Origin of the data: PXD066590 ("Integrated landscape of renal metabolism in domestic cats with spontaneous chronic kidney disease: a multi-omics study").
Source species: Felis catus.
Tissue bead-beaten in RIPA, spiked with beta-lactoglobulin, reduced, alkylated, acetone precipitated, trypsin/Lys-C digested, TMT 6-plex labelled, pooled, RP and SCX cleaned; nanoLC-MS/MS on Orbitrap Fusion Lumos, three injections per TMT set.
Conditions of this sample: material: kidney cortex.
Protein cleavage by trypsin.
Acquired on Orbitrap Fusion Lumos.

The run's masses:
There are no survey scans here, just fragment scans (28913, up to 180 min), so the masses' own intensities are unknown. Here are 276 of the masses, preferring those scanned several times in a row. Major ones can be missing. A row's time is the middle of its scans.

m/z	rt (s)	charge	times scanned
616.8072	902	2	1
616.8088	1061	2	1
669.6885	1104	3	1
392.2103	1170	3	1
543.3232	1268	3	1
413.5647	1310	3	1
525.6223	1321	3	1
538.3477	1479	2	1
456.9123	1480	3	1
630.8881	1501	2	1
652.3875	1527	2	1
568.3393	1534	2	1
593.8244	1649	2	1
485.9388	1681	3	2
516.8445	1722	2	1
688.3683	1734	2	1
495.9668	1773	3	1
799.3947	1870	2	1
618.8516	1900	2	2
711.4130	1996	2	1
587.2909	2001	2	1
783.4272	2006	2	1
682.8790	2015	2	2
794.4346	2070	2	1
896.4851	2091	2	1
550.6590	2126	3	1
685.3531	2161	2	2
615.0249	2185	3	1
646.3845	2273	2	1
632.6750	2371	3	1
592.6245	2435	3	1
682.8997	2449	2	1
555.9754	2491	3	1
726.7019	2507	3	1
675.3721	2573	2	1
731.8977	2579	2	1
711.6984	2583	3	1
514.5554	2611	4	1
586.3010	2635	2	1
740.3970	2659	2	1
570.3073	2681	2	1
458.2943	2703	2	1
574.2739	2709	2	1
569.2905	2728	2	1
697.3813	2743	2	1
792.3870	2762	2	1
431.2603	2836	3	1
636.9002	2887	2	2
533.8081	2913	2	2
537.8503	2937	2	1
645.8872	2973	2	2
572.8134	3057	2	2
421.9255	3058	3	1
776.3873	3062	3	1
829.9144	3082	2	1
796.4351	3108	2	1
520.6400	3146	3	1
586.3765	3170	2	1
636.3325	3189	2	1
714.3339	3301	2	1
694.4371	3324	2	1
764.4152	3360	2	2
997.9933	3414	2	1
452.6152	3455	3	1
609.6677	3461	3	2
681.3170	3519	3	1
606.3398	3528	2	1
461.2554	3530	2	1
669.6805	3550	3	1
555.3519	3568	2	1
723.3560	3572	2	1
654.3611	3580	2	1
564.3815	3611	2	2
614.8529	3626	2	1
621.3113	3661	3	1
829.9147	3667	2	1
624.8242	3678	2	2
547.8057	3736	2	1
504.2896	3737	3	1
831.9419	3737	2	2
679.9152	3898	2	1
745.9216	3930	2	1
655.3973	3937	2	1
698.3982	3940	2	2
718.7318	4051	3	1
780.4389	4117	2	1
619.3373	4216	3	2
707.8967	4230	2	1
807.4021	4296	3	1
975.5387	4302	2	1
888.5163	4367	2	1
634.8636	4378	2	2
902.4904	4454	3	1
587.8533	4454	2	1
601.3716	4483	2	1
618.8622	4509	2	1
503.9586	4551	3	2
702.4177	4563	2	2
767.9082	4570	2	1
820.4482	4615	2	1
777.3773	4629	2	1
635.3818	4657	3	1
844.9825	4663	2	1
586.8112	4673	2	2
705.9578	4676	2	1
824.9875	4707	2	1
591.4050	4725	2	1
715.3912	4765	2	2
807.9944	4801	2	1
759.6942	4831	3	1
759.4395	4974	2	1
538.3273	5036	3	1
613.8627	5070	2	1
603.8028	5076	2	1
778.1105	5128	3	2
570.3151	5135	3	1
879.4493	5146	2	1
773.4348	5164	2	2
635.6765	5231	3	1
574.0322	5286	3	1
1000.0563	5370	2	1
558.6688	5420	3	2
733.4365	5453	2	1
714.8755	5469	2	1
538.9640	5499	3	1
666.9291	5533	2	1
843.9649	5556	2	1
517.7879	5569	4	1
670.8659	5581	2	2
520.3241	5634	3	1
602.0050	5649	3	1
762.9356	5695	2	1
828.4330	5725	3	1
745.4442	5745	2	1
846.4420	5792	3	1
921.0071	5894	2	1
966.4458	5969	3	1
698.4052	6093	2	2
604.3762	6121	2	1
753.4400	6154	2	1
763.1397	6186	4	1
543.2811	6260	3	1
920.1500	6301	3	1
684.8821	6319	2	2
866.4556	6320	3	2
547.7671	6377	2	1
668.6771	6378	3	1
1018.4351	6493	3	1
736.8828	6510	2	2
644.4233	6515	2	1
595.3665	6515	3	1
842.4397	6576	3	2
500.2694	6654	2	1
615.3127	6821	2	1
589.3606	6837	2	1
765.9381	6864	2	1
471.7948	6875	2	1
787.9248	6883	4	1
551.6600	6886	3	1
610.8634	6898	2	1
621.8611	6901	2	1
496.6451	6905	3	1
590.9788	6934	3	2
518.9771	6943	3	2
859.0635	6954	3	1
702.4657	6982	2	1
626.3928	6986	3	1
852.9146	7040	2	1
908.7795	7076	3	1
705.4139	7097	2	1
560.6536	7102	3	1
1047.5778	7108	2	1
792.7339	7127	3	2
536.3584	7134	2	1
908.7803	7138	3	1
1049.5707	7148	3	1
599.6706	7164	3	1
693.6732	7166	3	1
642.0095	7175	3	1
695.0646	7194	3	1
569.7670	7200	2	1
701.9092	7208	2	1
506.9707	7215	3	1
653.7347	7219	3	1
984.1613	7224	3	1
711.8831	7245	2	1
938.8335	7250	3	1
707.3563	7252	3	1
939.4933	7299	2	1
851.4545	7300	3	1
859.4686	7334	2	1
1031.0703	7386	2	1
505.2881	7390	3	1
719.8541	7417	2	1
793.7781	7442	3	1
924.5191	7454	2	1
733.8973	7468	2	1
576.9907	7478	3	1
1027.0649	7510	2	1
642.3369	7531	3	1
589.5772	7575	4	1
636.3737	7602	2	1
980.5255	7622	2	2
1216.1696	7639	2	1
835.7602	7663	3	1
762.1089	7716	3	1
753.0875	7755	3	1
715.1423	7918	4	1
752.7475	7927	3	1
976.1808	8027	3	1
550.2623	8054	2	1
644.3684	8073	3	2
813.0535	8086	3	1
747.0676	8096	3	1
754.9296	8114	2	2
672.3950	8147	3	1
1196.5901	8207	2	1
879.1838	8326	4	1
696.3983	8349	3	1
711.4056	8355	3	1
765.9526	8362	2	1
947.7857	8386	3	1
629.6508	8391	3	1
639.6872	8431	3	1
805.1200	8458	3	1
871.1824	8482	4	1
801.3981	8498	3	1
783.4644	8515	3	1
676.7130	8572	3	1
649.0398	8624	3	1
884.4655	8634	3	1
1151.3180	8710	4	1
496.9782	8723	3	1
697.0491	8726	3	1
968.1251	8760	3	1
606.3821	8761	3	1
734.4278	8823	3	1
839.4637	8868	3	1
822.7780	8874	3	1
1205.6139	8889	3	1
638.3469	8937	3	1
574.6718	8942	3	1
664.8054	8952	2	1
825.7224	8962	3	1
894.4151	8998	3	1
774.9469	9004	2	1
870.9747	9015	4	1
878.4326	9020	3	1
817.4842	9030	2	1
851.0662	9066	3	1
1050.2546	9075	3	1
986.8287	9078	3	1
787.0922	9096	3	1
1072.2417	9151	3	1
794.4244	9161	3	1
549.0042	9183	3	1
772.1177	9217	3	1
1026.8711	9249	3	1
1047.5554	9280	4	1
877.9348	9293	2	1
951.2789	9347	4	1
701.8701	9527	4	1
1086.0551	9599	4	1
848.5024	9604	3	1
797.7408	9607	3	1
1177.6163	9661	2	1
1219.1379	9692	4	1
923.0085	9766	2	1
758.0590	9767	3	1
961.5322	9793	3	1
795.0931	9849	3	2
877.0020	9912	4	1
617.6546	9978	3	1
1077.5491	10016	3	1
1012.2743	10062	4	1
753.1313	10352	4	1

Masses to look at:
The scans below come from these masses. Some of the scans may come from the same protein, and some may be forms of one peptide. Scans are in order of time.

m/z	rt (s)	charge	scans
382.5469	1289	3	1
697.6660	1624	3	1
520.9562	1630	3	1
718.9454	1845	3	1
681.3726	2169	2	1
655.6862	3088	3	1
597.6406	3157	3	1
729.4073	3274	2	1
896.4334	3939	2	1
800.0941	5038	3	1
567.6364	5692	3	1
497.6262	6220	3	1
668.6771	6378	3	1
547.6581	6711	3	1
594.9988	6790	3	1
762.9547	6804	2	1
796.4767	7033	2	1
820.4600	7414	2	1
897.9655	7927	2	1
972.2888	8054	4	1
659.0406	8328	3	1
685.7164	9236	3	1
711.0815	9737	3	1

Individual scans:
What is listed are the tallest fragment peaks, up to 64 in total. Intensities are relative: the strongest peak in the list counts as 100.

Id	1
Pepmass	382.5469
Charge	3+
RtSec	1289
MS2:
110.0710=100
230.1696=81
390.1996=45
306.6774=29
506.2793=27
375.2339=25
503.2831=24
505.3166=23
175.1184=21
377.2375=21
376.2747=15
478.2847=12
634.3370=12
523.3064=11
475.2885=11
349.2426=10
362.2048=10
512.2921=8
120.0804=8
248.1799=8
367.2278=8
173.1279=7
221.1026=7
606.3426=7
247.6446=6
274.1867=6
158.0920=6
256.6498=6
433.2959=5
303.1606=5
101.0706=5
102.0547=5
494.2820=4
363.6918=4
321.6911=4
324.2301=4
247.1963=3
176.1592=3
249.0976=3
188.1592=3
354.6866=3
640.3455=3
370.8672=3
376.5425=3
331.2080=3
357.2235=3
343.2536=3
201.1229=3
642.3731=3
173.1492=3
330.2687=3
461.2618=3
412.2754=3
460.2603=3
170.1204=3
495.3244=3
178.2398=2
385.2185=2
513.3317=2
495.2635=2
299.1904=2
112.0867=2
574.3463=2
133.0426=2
Putative peptide: (tmt)-FEQHTVR
Assignment confidence: very strong
From: Dynamin-type G domain-containing protein (MFN2, A0ABI8AIN0)
Labelled peaks: 101.07: Imm-Q | 102.05: Imm-E | 110.07: Imm-H | 112.09: Imm-R-NH3 | 120.08: Imm-F | 158.09: y1-NH3+ | 173.13: int TV-CO | 175.12: y1+ | 201.12: int TV | 230.17: intact tag | 247.64: y4-H2O++ | 256.65: y4++ | 274.19: y2+ | 349.24: a1+ | 357.22: y3-H2O+ | 375.23: y3+ | 376.54: prec-H2O+++ | 377.24: b1+ | 478.28: a2+ | 494.28: y4-H2O+ | 495.26: y4-NH3+ | 506.28: b2+ | 512.29: y4+ | 606.34: a3+ | 634.34: b3+ | 640.35: y5+

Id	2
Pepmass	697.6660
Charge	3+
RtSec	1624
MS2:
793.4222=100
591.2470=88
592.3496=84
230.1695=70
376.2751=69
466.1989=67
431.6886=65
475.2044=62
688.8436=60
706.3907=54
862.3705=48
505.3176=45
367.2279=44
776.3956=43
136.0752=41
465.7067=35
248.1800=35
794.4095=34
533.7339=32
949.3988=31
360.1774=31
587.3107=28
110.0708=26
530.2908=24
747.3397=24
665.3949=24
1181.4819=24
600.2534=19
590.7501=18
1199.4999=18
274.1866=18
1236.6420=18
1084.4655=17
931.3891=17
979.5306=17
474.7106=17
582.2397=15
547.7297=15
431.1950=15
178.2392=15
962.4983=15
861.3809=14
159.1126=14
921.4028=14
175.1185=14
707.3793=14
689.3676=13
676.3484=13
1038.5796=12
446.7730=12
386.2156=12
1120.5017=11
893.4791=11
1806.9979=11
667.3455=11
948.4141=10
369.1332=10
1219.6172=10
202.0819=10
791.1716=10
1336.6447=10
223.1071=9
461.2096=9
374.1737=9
Putative peptide: (tmt)-HYGC(cam)N(deam)SYSVSNSEK(tmt)
Assignment confidence: very strong
From: Cathepsin B (CTSB, A0ABI7WT34)
Labelled peaks: 110.07: Imm-H | 136.08: Imm-Y | 202.08: int SN | 230.17: intact tag | 367.23: b1+ | 374.17: b4++ | 376.28: y1+ | 431.69: b5++ | 466.20: b6-H2O++ | 475.20: b6++ | 505.32: y2+ | 530.29: b2+ | 547.73: b7-H2O++ | 587.31: b3+ | 591.25: b8-H2O++ | 592.35: y3+ | 600.25: b8++ | 689.37: y4-NH3+ | 706.39: y4+ | 747.34: b4+ | 776.40: y5-NH3+ | 793.42: y5+ | 862.37: b5+ | 921.40: a6+ | 931.39: b6-H2O+ | 949.40: b6+ | 962.50: y7-NH3+ | 979.53: y7+ | 1181.48: b8-H2O+ | 1199.50: b8+

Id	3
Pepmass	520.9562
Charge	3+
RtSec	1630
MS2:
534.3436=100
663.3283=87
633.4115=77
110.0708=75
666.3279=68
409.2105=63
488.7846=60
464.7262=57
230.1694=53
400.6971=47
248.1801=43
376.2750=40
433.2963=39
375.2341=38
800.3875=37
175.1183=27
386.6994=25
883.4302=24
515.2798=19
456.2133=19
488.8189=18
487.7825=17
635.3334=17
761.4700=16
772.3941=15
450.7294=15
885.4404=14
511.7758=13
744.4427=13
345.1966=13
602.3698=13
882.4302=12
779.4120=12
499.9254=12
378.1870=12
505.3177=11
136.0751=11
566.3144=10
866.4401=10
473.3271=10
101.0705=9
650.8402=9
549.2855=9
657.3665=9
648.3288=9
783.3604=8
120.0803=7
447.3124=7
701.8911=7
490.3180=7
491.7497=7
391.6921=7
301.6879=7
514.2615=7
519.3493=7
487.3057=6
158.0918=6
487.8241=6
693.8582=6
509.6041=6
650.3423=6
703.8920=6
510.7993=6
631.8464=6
Putative peptide: (tmt)-DFGNHQVTGK(tmt)
Assignment confidence: very strong
From: RAB11 binding and LisH domain, coiled-coil and HEAT repeat containing (RELCH, A0ABI7Z0H9)
Labelled peaks: 101.07: Imm-Q | 110.07: Imm-H | 120.08: Imm-F | 230.17: intact tag | 345.20: b1+ | 376.28: y1+ | 391.69: b5-H2O++ | 400.70: b5++ | 433.30: y2+ | 456.21: b6-NH3++ | 464.73: b6++ | 514.26: b7++ | 515.28: prec-NH3+++ | 534.34: y3+ | 549.29: b3+ | 633.41: y4+ | 635.33: a4+ | 663.33: b4+ | 744.44: y5-NH3+ | 761.47: y5+ | 772.39: a5+ | 783.36: b5-NH3+ | 800.39: b5+
Another precursor seems to contribute: (tmt)-YGTDLSR/2 at m/z 520.78, with 175.12: y1+ | 375.23: y3+ | 648.33: y6+ | 666.33: b4+ | 779.41: b5+ | 866.44: b6+

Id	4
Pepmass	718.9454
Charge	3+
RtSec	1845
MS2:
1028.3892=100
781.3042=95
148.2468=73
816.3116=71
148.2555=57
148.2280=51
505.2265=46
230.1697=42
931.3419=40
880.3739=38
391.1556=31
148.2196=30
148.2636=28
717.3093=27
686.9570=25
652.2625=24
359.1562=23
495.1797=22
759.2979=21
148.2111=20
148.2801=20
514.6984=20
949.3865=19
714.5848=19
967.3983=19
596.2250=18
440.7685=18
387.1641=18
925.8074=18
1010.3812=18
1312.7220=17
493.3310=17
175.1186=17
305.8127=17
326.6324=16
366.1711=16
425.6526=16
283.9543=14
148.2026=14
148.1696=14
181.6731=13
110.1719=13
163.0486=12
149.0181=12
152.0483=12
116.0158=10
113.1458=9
Putative peptide: (tmt)-C(cam)DM(ox)EVSC(cam)PDGYTC(cam)C(cam)R
Assignment confidence: very strong
From: G-protein coupled receptors family 2 profile 1 domain-containing protein (GRN, A0ABI7ZKN1)
Labelled peaks: 175.12: y1+ | 230.17: intact tag | 495.18: y3+ | 505.23: b2+ | 514.70: y8++ | 596.23: y4+ | 652.26: b3+ | 717.31: b4-CH4SO+ | 781.30: b4+ | 816.31: y6+ | 880.37: b5+ | 931.34: y7+ | 949.39: b6-H2O+ | 967.40: b6+ | 1010.38: y8-H2O+ | 1028.39: y8+

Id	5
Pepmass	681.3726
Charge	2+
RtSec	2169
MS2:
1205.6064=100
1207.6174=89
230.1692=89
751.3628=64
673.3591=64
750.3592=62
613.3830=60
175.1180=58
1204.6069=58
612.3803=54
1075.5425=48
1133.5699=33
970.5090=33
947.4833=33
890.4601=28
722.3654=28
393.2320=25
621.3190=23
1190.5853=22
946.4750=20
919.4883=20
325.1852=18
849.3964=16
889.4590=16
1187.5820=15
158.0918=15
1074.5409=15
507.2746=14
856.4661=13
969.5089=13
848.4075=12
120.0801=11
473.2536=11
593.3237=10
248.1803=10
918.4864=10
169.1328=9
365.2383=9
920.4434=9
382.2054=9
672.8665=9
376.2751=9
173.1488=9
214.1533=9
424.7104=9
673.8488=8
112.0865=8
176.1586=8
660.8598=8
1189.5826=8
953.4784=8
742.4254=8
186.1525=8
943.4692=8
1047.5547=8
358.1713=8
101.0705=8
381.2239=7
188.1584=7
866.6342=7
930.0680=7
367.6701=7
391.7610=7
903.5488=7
Putative peptide: (tmt)-YNNEPVQIR
Assignment confidence: very strong
From: Villin-1 (VIL1, A0ABI7YPH3)
Labelled peaks: 101.07: Imm-Q | 112.09: Imm-R-NH3 | 158.09: y1-NH3+ | 175.12: y1+ | 230.17: intact tag | 325.19: int PVQ | 365.24: a1+ | 393.23: b1+ | 507.27: b2+ | 593.32: a3+ | 612.38: y5+ | 621.32: b3+ | 722.37: a4+ | 750.36: b4+ | 918.49: a6+ | 946.48: b6+ | 969.51: y8+ | 1074.54: b7+

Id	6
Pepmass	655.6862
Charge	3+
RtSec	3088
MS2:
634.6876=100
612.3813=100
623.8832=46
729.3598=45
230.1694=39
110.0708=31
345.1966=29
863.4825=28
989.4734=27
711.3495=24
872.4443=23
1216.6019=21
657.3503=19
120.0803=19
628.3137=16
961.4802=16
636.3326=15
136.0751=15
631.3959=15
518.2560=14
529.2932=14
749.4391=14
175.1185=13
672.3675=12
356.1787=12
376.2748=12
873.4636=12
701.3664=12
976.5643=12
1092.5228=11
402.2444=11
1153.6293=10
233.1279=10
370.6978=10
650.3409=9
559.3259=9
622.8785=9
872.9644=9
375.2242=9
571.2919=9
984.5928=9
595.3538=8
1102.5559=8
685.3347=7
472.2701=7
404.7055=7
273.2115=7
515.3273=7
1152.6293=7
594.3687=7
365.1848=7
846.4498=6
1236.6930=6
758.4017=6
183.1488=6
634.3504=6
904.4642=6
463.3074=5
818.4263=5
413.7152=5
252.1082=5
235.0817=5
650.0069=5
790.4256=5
Putative peptide: (tmt)-DPEGTPYINHPIGVAR
Assignment confidence: very strong
From: Guanosine-3',5'-bis(diphosphate) 3'-pyrophosphohydrolase MESH1 (HDDC3, A0ABI7YD34)
Labelled peaks: 110.07: Imm-H | 136.08: Imm-Y | 175.12: y1+ | 230.17: intact tag | 252.11: int NH | 345.20: b1+ | 375.22: y7++ | 402.24: y4+ | 515.33: y5+ | 571.29: b3+ | 595.35: y6-NH3+ | 612.38: y6+ | 628.31: b4+ | 650.01: prec-NH3+++ | 650.34: prec-NH3+++ M+1 | 701.37: a5+ | 711.35: b5-H2O+ | 729.36: b5+ | 749.44: y7+ | 846.45: y8-NH3+ | 863.48: y8+ | 961.48: a7+ | 976.56: y9+ | 989.47: b7+ | 1102.56: b8+ | 1216.60: b9+ | 1236.69: y11+

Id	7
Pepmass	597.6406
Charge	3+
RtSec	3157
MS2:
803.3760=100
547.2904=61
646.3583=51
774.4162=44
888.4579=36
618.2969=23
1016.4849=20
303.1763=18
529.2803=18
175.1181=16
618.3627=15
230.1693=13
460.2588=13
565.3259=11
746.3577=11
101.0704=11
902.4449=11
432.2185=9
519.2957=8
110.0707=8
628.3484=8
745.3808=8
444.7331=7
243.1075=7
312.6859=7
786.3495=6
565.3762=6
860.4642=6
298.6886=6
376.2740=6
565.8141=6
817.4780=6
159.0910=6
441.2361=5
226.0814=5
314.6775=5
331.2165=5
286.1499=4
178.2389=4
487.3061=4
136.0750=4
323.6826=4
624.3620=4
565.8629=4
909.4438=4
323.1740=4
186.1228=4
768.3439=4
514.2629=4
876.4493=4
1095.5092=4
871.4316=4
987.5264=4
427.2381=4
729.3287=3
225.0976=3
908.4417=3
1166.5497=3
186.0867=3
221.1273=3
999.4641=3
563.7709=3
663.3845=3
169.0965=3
Putative peptide: (tmt)-TESVQNVGQWEQR with an M+1 precursor
Assignment confidence: very strong
From: 11-beta-hydroxysteroid dehydrogenase type 2 (HSD11B2, A0ABI7W842)
Labelled peaks: 101.07: Imm-Q | 159.09: Imm-W | 175.12: y1+ | 186.09: int GQ | 230.17: intact tag | 243.11: int QN | 286.15: y2-NH3+ | 303.18: y2+ | 331.22: b1+ | 432.22: y3+ | 460.26: b2+ | 519.30: a3+ | 529.28: b3-H2O+ | 547.29: b3+ | 563.77: y9-H2O++ | 618.30: y4+ | 618.36: a4+ | 628.35: b4-H2O+ | 646.36: b4+ | 729.33: y5-NH3+ | 746.36: y5+ | 774.42: b5+ | 786.35: y6-NH3+ | 803.38: y6+ | 860.46: a6+ | 871.43: b6-NH3+ | 888.46: b6+ | 902.44: y7+ | 987.53: b7+ | 999.46: y8-NH3+ | 1016.48: y8+

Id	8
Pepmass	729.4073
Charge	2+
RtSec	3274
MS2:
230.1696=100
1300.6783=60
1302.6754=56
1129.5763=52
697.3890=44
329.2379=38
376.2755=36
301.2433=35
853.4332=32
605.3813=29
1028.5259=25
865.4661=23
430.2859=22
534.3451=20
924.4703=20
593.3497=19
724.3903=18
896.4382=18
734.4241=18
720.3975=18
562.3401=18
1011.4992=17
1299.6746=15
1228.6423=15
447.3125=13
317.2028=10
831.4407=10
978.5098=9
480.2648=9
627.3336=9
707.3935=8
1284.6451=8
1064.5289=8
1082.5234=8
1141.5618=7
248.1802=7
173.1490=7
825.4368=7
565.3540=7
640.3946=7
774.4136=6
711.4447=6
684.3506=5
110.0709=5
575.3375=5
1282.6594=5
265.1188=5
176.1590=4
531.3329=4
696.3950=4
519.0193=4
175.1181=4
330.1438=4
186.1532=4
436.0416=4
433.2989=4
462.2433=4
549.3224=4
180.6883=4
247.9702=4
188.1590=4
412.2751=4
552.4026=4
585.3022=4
Putative peptide: (tmt)-VTYMEASAK(tmt)
Assignment confidence: very strong
From: RAS related 2 (RRAS2, A0ABI7XJC5)
Labelled peaks: 230.17: intact tag | 265.12: int TY | 301.24: a1+ | 329.24: b1+ | 376.28: y1+ | 412.28: b2-H2O+ | 430.29: b2+ | 447.31: y2+ | 534.35: y3+ | 565.35: a3+ | 575.34: b3-H2O+ | 593.35: b3+ | 605.38: y4+ | 696.40: a4+ | 720.40: prec-H2O++ | 724.39: b4+ | 734.42: y5+ | 825.44: a5+ | 853.43: b5+ | 865.47: y6+ | 924.47: b6+ | 1011.50: b7+ | 1028.53: y7+ | 1064.53: b8-H2O+ | 1129.58: y8+

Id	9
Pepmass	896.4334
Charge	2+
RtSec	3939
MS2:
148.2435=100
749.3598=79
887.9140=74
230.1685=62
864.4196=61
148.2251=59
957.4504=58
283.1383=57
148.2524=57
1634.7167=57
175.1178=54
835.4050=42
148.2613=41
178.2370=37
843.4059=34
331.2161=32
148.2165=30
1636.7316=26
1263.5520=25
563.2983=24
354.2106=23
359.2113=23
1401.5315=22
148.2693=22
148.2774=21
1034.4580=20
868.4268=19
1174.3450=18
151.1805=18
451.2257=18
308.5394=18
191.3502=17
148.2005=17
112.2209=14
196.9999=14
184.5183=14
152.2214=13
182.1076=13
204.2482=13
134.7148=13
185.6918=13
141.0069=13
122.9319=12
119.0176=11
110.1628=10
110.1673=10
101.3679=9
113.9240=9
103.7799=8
Putative peptide: (tmt)-EQNNQNPWTFER
Assignment confidence: moderate
From: Large ribosomal subunit protein uL16m (MRPL16, A0ABI8AQ77), if the peptide is right
Labelled peaks: 175.12: y1+ | 230.17: intact tag | 331.22: a1+ | 359.21: b1+ | 451.23: y3+ | 835.41: y6+ | 843.41: b5+ | 887.91: prec-NH3++ | 957.45: b6+

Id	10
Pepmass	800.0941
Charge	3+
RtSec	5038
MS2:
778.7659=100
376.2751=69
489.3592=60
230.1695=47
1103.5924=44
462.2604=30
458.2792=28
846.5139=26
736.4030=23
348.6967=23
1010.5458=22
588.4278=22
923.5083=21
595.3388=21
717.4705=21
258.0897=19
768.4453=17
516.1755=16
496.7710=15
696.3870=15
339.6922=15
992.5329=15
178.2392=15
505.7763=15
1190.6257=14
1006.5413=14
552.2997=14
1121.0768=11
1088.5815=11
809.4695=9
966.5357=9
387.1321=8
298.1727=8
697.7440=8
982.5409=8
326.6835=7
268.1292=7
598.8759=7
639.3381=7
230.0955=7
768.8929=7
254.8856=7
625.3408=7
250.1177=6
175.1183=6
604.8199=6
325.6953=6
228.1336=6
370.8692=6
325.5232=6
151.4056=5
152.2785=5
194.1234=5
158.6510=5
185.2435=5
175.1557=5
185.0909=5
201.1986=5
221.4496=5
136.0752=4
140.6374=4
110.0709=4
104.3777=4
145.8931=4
Putative peptide: (tmt)-LDHTLNSPTSPC(cam)EEVIK(tmt)
Assignment confidence: very strong
From: Fibronectin type-III domain-containing protein (PHYHIPL, A0ABI7XZC2)
Labelled peaks: 110.07: Imm-H | 185.09: int SP | 228.13: int LN | 230.10: int PC(cam)-CO | 230.17: intact tag | 258.09: int PC(cam) | 298.17: b3++ | 339.69: b4-H2O++ | 348.70: b4++ | 376.28: y1+ | 387.13: int PC(cam)E | 458.28: b2+ | 462.26: b6++ | 489.36: y2+ | 496.77: b7-H2O++ | 505.78: b7++ | 516.18: int PC(cam)EE | 552.30: y7++ | 588.43: y3+ | 595.34: b3+ | 604.82: b9++ | 639.34: b10-H2O++ | 696.39: b4+ | 717.47: y4+ | 809.47: b5+ | 846.51: y5+ | 923.51: b6+ | 992.53: b7-H2O+ | 1006.54: y6+ | 1010.55: b7+ | 1103.59: y7+ | 1190.63: y8+

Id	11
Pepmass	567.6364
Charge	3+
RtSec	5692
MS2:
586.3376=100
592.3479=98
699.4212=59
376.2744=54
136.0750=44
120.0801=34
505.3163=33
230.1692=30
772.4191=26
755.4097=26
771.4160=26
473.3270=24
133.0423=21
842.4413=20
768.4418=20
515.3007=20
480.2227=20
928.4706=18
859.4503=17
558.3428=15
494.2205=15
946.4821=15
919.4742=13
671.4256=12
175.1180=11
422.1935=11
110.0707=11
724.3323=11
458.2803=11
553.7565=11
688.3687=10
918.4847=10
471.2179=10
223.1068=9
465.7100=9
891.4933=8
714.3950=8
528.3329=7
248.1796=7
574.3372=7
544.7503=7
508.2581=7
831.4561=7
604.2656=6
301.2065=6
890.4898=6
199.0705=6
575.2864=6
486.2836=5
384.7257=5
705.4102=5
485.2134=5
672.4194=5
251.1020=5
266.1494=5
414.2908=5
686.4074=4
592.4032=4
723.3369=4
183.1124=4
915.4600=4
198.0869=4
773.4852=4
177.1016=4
Putative peptide: (tmt)-LDGALC(cam)SYSEK(tmt)
Assignment confidence: very strong
From: Uridine phosphorylase 1 (UPP1, A0ABI7XSI2)
Labelled peaks: 133.04: Imm-C(cam) | 136.08: Imm-Y | 223.11: int SY-CO | 230.17: intact tag | 251.10: int SY | 376.27: y1+ | 458.28: b2+ | 505.32: y2+ | 515.30: b3+ | 558.34: a4+ | 574.34: y3-H2O+ | 586.34: b4+ | 592.35: y3+ | 671.43: a5+ | 699.42: b5+ | 755.41: y4+ | 831.46: a6+ | 842.44: y5+ | 859.45: b6+ | 918.48: a7+ | 928.47: b7-H2O+ | 946.48: b7+

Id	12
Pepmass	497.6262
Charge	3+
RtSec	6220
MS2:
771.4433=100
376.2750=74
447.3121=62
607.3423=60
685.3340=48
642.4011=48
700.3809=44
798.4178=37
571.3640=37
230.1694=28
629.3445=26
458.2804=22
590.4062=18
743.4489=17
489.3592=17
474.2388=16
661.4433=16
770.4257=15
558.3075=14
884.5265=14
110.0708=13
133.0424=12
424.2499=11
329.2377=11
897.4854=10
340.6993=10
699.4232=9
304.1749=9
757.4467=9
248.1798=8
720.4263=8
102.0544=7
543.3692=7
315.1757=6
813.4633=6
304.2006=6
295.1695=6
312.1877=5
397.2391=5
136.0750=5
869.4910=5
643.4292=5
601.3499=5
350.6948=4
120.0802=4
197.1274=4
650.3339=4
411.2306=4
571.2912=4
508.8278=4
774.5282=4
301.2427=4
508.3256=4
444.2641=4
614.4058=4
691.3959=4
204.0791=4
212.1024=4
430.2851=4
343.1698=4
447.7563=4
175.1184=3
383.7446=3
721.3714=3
Putative peptide: (tmt)-VELAEIC(cam)AK(tmt)
Assignment confidence: very strong
From: Galactokinase 2 (GALK2, A0ABI7YAA8)
Labelled peaks: 102.05: Imm-E | 133.04: Imm-C(cam) | 230.17: intact tag | 301.24: a1+ | 304.17: y3++ | 329.24: b1+ | 376.28: y1+ | 430.29: a2+ | 447.31: y2+ | 458.28: b2+ | 543.37: a3+ | 571.36: b3+ | 607.34: y3+ | 614.41: a4+ | 642.40: b4+ | 720.43: y4+ | 743.45: a5+ | 771.44: b5+ | 884.53: b6+

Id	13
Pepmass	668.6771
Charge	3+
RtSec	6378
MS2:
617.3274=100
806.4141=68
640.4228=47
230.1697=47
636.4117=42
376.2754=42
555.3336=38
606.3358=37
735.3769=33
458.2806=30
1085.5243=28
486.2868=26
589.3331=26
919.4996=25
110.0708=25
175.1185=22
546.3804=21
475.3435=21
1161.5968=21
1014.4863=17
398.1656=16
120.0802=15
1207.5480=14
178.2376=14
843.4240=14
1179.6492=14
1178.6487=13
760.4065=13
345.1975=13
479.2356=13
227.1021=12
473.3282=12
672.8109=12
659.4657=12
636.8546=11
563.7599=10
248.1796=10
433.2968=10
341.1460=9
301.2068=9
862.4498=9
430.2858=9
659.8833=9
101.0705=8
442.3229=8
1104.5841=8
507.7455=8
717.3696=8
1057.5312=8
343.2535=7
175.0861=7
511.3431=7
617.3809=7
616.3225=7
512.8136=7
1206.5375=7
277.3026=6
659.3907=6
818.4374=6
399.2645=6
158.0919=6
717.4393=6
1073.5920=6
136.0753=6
Putative peptide: (tmt)-AQGMPEGGGALAEGFQVR
Assignment confidence: very strong
From: Dynamin-type G domain-containing protein (MFN2, A0ABI8AIN0)
Labelled peaks: 101.07: Imm-Q | 120.08: Imm-F | 158.09: y1-NH3+ | 175.12: y1+ | 230.17: intact tag | 301.21: b1+ | 341.15: int PEGG | 398.17: int PEGGG | 486.29: b3+ | 589.33: a4+ | 606.34: y5+ | 617.33: b4+ | 717.37: y6-H2O+ | 735.38: y6+ | 806.41: y7+ | 843.42: b6+ | 919.50: y8+ | 1014.49: b9+ | 1057.53: a10+ | 1085.52: b10+ | 1104.58: y11+ | 1161.60: y12+

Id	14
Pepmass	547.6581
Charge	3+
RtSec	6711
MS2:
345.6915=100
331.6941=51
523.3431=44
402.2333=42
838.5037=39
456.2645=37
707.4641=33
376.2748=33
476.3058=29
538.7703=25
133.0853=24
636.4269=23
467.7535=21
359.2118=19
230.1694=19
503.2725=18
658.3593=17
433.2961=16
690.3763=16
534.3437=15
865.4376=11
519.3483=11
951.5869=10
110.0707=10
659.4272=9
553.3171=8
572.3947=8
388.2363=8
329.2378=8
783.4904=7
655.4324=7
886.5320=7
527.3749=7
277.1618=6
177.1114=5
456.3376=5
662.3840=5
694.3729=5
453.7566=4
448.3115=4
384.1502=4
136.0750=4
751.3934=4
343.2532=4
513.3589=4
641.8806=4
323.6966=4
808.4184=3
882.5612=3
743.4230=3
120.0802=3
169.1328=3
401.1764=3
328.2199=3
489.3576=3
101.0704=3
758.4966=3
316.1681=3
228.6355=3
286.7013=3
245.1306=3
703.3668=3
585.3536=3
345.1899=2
Putative peptide: (tmt)-EPPHLMAIFK(tmt)
Assignment confidence: very strong
From: Villin-1 (VIL1, A0ABI7YPH3)
Labelled peaks: 110.07: Imm-H | 120.08: Imm-F | 230.17: intact tag | 245.13: int LM | 316.17: int LMA | 345.69: b4++ | 359.21: b1+ | 376.27: y1+ | 402.23: b5++ | 456.26: b2+ | 467.75: b6++ | 503.27: b7++ | 523.34: y2+ | 553.32: b3+ | 636.43: y3+ | 641.88: y9++ | 662.38: a4+ | 690.38: b4+ | 707.46: y4+ | 838.50: y5+ | 951.59: y6+
Another precursor seems to contribute: (tmt)-LLAQQVVSPVK(tmt)/3 at m/z 547.36, with 456.34: b2+ | 527.37: b3+ | 572.39: y3+ | 655.43: b4+ | 659.43: y4+ | 758.50: y5+ | 783.49: b5+ | 882.56: b6+

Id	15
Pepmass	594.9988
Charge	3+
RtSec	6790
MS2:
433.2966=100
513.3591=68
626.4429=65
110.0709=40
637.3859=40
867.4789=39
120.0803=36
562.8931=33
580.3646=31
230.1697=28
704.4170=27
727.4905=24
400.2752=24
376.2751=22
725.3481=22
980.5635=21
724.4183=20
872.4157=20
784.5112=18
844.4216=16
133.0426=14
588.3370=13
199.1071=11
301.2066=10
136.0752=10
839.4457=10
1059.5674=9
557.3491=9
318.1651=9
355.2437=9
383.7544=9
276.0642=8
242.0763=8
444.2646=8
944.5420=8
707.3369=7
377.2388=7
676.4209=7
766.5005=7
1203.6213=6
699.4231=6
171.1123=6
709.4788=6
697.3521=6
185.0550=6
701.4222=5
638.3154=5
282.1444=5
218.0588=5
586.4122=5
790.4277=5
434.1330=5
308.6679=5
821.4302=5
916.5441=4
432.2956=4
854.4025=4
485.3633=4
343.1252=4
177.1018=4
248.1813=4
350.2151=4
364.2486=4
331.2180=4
Putative peptide: (tmt)-AVLITGC(cam)DSGFGK(tmt)
Assignment confidence: very strong
From: 11-beta-hydroxysteroid dehydrogenase type 2 (HSD11B2, A0ABI7W842)
Labelled peaks: 120.08: Imm-F | 133.04: Imm-C(cam) | 218.06: int GC(cam) | 230.17: intact tag | 276.06: int C(cam)D | 301.21: b1+ | 376.28: y1+ | 400.28: b2+ | 433.30: y2+ | 434.13: int TGC(cam)D | 485.36: a3+ | 513.36: b3+ | 580.36: y3+ | 626.44: b4+ | 637.39: y4+ | 709.48: b5-H2O+ | 724.42: y5+ | 727.49: b5+ | 766.50: b6-H2O+ | 784.51: b6+ | 821.43: y6-H2O+ | 839.45: y6+ | 916.54: a7+ | 944.54: b7+ | 1059.57: b8+ | 1203.62: b10+

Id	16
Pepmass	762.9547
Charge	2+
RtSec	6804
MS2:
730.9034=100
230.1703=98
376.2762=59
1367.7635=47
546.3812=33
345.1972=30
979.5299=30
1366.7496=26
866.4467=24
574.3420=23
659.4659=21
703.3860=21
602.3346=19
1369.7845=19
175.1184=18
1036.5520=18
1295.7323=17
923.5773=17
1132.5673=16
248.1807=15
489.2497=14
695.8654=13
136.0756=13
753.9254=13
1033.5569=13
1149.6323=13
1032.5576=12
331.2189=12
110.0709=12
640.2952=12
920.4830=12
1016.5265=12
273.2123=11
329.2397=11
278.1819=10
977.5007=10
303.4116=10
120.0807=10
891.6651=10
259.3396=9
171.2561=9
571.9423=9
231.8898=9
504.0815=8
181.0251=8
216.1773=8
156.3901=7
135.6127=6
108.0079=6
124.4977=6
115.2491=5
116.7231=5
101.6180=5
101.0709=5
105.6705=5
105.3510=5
Putative peptide: (tmt)-DSGITYLGIK(tmt)
Assignment confidence: very strong
From: Dual specificity protein phosphatase (DUSP3, A0ABI7YGV1)
Labelled peaks: 136.08: Imm-Y | 230.17: intact tag | 345.20: b1+ | 376.28: y1+ | 489.25: b3+ | 546.38: y3+ | 574.34: a4+ | 602.33: b4+ | 659.47: y4+ | 703.39: b5+ | 866.45: b6+ | 923.58: y6+ | 979.53: b7+ | 1036.55: b8+ | 1149.63: b9+

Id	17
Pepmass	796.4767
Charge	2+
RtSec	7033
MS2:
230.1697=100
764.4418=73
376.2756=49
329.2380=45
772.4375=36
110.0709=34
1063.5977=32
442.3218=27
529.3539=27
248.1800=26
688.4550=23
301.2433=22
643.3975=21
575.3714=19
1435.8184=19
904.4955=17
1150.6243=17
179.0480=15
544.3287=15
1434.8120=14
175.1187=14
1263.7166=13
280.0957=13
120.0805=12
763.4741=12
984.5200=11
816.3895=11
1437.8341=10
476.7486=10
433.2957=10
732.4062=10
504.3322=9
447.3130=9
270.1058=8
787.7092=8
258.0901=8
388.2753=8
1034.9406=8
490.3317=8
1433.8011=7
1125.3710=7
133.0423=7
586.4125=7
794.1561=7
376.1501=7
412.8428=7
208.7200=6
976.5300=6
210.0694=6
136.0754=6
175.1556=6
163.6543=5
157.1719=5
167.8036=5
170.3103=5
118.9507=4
Putative peptide: (tmt)-VLSPYDLAQK(tmt)
Assignment confidence: very strong
From: Large ribosomal subunit protein uL16m (MRPL16, A0ABI8AQ77)
Labelled peaks: 136.08: Imm-Y | 230.17: intact tag | 301.24: a1+ | 329.24: b1+ | 376.15: int PYD | 376.28: y1+ | 442.32: b2+ | 504.33: y2+ | 529.35: b3+ | 575.37: y3+ | 688.46: y4+ | 904.50: b6+ | 1063.60: y7+ | 1150.62: y8+ | 1263.72: y9+

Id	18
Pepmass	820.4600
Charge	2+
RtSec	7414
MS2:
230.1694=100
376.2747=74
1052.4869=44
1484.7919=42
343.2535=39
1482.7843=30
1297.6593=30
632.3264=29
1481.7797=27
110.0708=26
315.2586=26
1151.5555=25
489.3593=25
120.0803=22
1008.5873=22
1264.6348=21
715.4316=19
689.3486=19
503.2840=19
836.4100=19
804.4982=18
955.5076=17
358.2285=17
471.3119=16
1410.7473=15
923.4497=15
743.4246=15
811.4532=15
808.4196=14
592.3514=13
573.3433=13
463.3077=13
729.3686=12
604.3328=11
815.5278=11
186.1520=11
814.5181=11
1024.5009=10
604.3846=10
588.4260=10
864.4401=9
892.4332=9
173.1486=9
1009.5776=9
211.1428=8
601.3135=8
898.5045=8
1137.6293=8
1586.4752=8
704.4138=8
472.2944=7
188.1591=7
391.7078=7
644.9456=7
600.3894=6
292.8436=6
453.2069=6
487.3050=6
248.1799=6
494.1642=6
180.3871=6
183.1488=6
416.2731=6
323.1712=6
Putative peptide: (tmt)-LC(cam)EGFSEVLK(tmt)
Assignment confidence: very strong
From: CHCH domain-containing protein (CHCHD2, A0ABI7XXQ6)
Labelled peaks: 120.08: Imm-F | 230.17: intact tag | 315.26: a1+ | 343.25: b1+ | 376.27: y1+ | 489.36: y2+ | 503.28: b2+ | 588.43: y3+ | 604.33: a3+ | 632.33: b3+ | 689.35: b4+ | 804.50: y5+ | 808.42: a5+ | 811.45: prec-H2O++ | 836.41: b5+ | 923.45: b6+ | 1008.59: y7+ | 1052.49: b7+ | 1137.63: y8+ | 1151.56: b8+ | 1264.63: b9+ | 1297.66: y9+
Another precursor seems to contribute: (tmt)-AANDAGYFNNEM(ox)VPIEVK(tmt)/3 at m/z 819.42, with 601.31: b4+ | 604.38: y3+ | 729.37: b6+ | 814.52: y5+ | 892.43: b7+

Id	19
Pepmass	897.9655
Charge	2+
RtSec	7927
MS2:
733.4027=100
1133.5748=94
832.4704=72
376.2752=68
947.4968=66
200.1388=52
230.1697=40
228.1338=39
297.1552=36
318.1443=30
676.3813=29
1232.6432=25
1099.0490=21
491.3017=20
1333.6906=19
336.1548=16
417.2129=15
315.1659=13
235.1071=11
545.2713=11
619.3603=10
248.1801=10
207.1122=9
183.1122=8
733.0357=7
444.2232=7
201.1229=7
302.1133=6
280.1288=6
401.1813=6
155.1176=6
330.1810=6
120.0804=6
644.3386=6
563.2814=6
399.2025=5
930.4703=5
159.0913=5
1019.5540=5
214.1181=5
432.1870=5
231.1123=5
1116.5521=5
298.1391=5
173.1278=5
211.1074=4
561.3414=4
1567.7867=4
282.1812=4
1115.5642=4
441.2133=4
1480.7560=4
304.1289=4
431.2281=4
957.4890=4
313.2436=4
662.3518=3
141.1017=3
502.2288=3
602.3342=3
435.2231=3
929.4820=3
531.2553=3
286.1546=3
Putative peptide: NISFTVWDVGGQDK(tmt)
Assignment confidence: very strong
From: ADP ribosylation factor 1 (ARF3, A0ABI7ZS83)
Labelled peaks: 120.08: Imm-F | 159.09: Imm-W | 173.13: int IS-CO | 183.11: int IS-H2O | 200.14: a2+ | 201.12: int IS | 207.11: int SF-CO | 211.11: b2-NH3+ | 214.12: int VGG | 228.13: b2+ | 230.17: intact tag | 235.11: int SF | 286.15: int VW | 297.16: b3-H2O+ | 298.14: b3-NH3+ | 302.11: int WD | 315.17: b3+ | 318.14: int SFT-H2O | 336.15: int SFT | 376.28: y1+ | 401.18: int VWD | 435.22: int SFTV | 444.22: b4-H2O+ | 491.30: y2+ | 502.23: int TVWD | 545.27: b5-H2O+ | 563.28: b5+ | 602.33: y3-NH3+ | 619.36: y3+ | 644.34: b6-H2O+ | 662.35: b6+ | 676.38: y4+ | 733.40: y5+ | 832.47: y6+ | 929.48: y7-H2O+ | 930.47: y7-NH3+ | 947.50: y7+ | 1115.56: y8-H2O+ | 1116.55: y8-NH3+ | 1133.57: y8+ | 1232.64: y9+ | 1333.69: y10+ | 1480.76: y11+ | 1567.79: y12+

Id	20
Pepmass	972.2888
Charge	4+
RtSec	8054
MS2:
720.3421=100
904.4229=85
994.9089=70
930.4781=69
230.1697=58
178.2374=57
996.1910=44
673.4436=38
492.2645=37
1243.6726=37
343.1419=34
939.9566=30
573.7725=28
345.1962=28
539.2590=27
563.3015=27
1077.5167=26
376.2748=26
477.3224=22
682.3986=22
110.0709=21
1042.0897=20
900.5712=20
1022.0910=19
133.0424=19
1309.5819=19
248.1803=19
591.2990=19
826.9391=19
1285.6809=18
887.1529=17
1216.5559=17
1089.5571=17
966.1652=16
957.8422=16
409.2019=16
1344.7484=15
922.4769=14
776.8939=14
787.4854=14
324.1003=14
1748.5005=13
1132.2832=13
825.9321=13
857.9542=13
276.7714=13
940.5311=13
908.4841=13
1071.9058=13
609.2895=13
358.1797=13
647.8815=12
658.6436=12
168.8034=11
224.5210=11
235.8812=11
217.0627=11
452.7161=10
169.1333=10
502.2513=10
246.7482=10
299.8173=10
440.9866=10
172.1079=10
Putative peptide: (tmt)-FDAPEDPNLEK(tmt)EPLTK(tmt)FPDDINPVTK(tmt)
Assignment confidence: strong
From: Succinate dehydrogenase assembly factor 4, mitochondrial (SDHAF4, A0ABI7XTY1)
Labelled peaks: 230.17: intact tag | 376.27: y1+ | 477.32: y2+ | 492.26: b2+ | 563.30: b3+ | 673.44: y4+ | 787.49: y5+ | 857.95: b11++ | 887.15: b17+++ | 900.57: y6+ | 904.42: b6+ | 922.48: b12++ | 940.53: int PNLEK(tmt)E | 957.84: b19+++ | 994.91: y20+++ | 996.19: b20+++ | 1022.09: y14++ | 1071.91: b22+++ | 1132.28: y24+++

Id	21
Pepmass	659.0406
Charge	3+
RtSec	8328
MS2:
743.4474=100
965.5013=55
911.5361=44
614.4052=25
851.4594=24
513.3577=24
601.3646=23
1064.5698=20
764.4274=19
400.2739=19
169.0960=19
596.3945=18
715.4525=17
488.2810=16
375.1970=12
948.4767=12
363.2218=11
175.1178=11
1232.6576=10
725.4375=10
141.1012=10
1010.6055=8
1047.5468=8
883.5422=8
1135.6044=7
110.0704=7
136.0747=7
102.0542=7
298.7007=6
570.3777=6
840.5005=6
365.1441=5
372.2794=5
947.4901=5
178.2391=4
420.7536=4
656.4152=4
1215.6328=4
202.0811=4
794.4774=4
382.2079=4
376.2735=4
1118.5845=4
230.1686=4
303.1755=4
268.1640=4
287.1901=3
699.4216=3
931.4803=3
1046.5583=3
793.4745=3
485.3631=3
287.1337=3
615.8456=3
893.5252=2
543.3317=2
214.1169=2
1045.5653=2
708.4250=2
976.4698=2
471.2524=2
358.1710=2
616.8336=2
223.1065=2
Putative peptide: (tmt)-GLLTEPAVNSYLLAER
Assignment confidence: very strong
From: Protein-glutamine gamma-glutamyltransferase 2 (TGM2, A0ABI7XZM1)
Labelled peaks: 102.05: Imm-E | 136.07: Imm-Y | 141.10: int PA-CO | 169.10: int PA | 175.12: y1+ | 202.08: int NS | 214.12: int VN | 230.17: intact tag | 268.16: int PAV | 287.13: y2-NH3+ | 287.19: b1+ | 358.17: y3-NH3+ | 365.14: int NSY | 372.28: a2+ | 375.20: y3+ | 382.21: int PAVN | 400.27: b2+ | 471.25: y4-NH3+ | 485.36: a3+ | 488.28: y4+ | 513.36: b3+ | 596.39: b4-H2O+ | 601.36: y5+ | 614.41: b4+ | 616.83: y11++ | 715.45: a5+ | 725.44: b5-H2O+ | 743.45: b5+ | 764.43: y6+ | 840.50: b6+ | 851.46: y7+ | 883.54: a7+ | 893.53: b7-H2O+ | 911.54: b7+ | 947.49: y8-H2O+ | 948.48: y8-NH3+ | 965.50: y8+ | 1010.61: b8+ | 1046.56: y9-H2O+ | 1047.55: y9-NH3+ | 1064.57: y9+ | 1118.58: y10-NH3+ | 1135.60: y10+ | 1215.63: y11-NH3+ | 1232.66: y11+

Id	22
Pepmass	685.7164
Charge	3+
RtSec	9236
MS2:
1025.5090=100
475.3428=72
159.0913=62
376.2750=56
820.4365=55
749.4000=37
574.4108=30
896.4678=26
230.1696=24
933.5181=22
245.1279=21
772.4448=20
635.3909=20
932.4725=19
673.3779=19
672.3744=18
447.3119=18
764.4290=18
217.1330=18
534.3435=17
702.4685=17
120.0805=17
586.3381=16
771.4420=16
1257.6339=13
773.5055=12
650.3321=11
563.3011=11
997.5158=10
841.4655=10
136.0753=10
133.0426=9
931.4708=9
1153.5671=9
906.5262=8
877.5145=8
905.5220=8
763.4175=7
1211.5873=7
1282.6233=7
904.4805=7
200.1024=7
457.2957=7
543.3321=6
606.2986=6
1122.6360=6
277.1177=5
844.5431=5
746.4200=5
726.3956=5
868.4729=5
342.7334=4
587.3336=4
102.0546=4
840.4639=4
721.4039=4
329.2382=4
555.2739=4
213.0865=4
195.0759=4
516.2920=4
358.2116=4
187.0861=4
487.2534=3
Putative peptide: (tmt)-VQEYFEWAAQVVK(tmt)
Assignment confidence: very strong
From: Guanosine-3',5'-bis(diphosphate) 3'-pyrophosphohydrolase MESH1 (HDDC3, A0ABI7YD34)
Labelled peaks: 102.05: Imm-E | 120.08: Imm-F | 136.08: Imm-Y | 159.09: Imm-W | 200.10: int AQ | 230.17: intact tag | 277.12: int FE | 329.24: b1+ | 376.28: y1+ | 457.30: b2+ | 475.34: y2+ | 574.41: y3+ | 586.34: b3+ | 702.47: y4+ | 721.40: a4+ | 726.40: y10-H2O++ | 749.40: b4+ | 773.51: y5+ | 844.54: y6+ | 868.47: a5+ | 896.47: b5+ | 997.52: a6+ | 1025.51: b6+ | 1211.59: b7+ | 1282.62: b8+

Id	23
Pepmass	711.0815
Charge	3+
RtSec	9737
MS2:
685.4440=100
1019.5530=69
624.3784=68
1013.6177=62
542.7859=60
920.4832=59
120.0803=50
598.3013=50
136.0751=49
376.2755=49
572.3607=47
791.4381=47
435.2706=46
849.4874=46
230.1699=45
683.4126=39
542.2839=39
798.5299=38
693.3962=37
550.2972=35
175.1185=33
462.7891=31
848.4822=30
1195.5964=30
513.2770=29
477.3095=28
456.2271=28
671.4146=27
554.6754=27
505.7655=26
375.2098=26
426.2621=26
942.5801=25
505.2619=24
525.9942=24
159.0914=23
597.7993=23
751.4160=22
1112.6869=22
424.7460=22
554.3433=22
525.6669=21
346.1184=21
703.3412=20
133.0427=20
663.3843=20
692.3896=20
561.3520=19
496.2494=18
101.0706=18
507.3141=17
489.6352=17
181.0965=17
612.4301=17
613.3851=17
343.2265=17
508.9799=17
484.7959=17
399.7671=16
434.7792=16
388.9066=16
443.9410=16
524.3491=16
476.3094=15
Putative peptide: (tmt)-LQTLISGAVVEQLDFLR
Assignment confidence: very strong
From: Phosphorylase b kinase regulatory subunit (PHKB, A0ABI7W7S7)
Labelled peaks: 101.07: Imm-Q | 120.08: Imm-F | 175.12: y1+ | 230.17: intact tag | 435.27: y3+ | 550.30: y4+ | 572.36: b3+ | 663.38: y5+ | 685.44: b4+ | 791.44: y6+ | 798.53: b5+ | 920.48: y7+ | 942.58: b7+ | 1013.62: b8+ | 1019.55: y8+ | 1112.69: b9+

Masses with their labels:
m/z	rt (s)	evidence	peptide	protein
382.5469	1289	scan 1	(tmt)-FEQHTVR	MFN2
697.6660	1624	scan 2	(tmt)-HYGC(cam)N(deam)SYSVSNSEK(tmt)	CTSB
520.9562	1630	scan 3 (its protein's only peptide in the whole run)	(tmt)-DFGNHQVTGK(tmt)	RELCH (rests on one peptide)
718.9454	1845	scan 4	(tmt)-C(cam)DM(ox)EVSC(cam)PDGYTC(cam)C(cam)R	GRN
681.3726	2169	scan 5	(tmt)-YNNEPVQIR	VIL1
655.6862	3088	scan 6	(tmt)-DPEGTPYINHPIGVAR	HDDC3
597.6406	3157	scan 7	(tmt)-TESVQNVGQWEQR with an M+1 precursor	HSD11B2
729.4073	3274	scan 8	(tmt)-VTYMEASAK(tmt)	RRAS2
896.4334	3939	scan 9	(tmt)-EQNNQNPWTFER (uncertain)	MRPL16, if the peptide is right
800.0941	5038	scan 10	(tmt)-LDHTLNSPTSPC(cam)EEVIK(tmt)	PHYHIPL
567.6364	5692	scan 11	(tmt)-LDGALC(cam)SYSEK(tmt)	UPP1
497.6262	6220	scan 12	(tmt)-VELAEIC(cam)AK(tmt)	GALK2
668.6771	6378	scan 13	(tmt)-AQGMPEGGGALAEGFQVR	MFN2
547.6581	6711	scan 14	(tmt)-EPPHLMAIFK(tmt)	VIL1
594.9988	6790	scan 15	(tmt)-AVLITGC(cam)DSGFGK(tmt)	HSD11B2
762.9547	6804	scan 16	(tmt)-DSGITYLGIK(tmt)	DUSP3
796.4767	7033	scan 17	(tmt)-VLSPYDLAQK(tmt)	MRPL16
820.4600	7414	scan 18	(tmt)-LC(cam)EGFSEVLK(tmt)	CHCHD2
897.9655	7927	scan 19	NISFTVWDVGGQDK(tmt)	ARF3
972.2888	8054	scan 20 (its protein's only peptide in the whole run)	(tmt)-FDAPEDPNLEK(tmt)EPLTK(tmt)FPDDINPVTK(tmt)	SDHAF4 (rests on one peptide)
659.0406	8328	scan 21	(tmt)-GLLTEPAVNSYLLAER	TGM2
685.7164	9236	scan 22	(tmt)-VQEYFEWAAQVVK(tmt)	HDDC3
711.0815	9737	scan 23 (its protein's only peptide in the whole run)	(tmt)-LQTLISGAVVEQLDFLR	PHKB (rests on one peptide)

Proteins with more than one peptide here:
- Scans 1 and 13: 2 peptides of Dynamin-type G domain-containing protein (MFN2, A0ABI8AIN0). These scans cover residues 317-334 and 358-364 of its 769 residues.
- Scans 5 and 14: 2 peptides of Villin-1 (VIL1, A0ABI7YPH3). These scans cover residues 470-478 and 484-493 of its 827 residues.
- Scans 6 and 22: 2 peptides of Guanosine-3',5'-bis(diphosphate) 3'-pyrophosphohydrolase MESH1 (HDDC3, A0ABI7YD34). These scans cover residues 26-41 and 143-155 of its 179 residues.
- Scans 7 and 15: 2 peptides of 11-beta-hydroxysteroid dehydrogenase type 2 (HSD11B2, A0ABI7W842). These scans cover residues 84-96 and 267-279 of its 405 residues.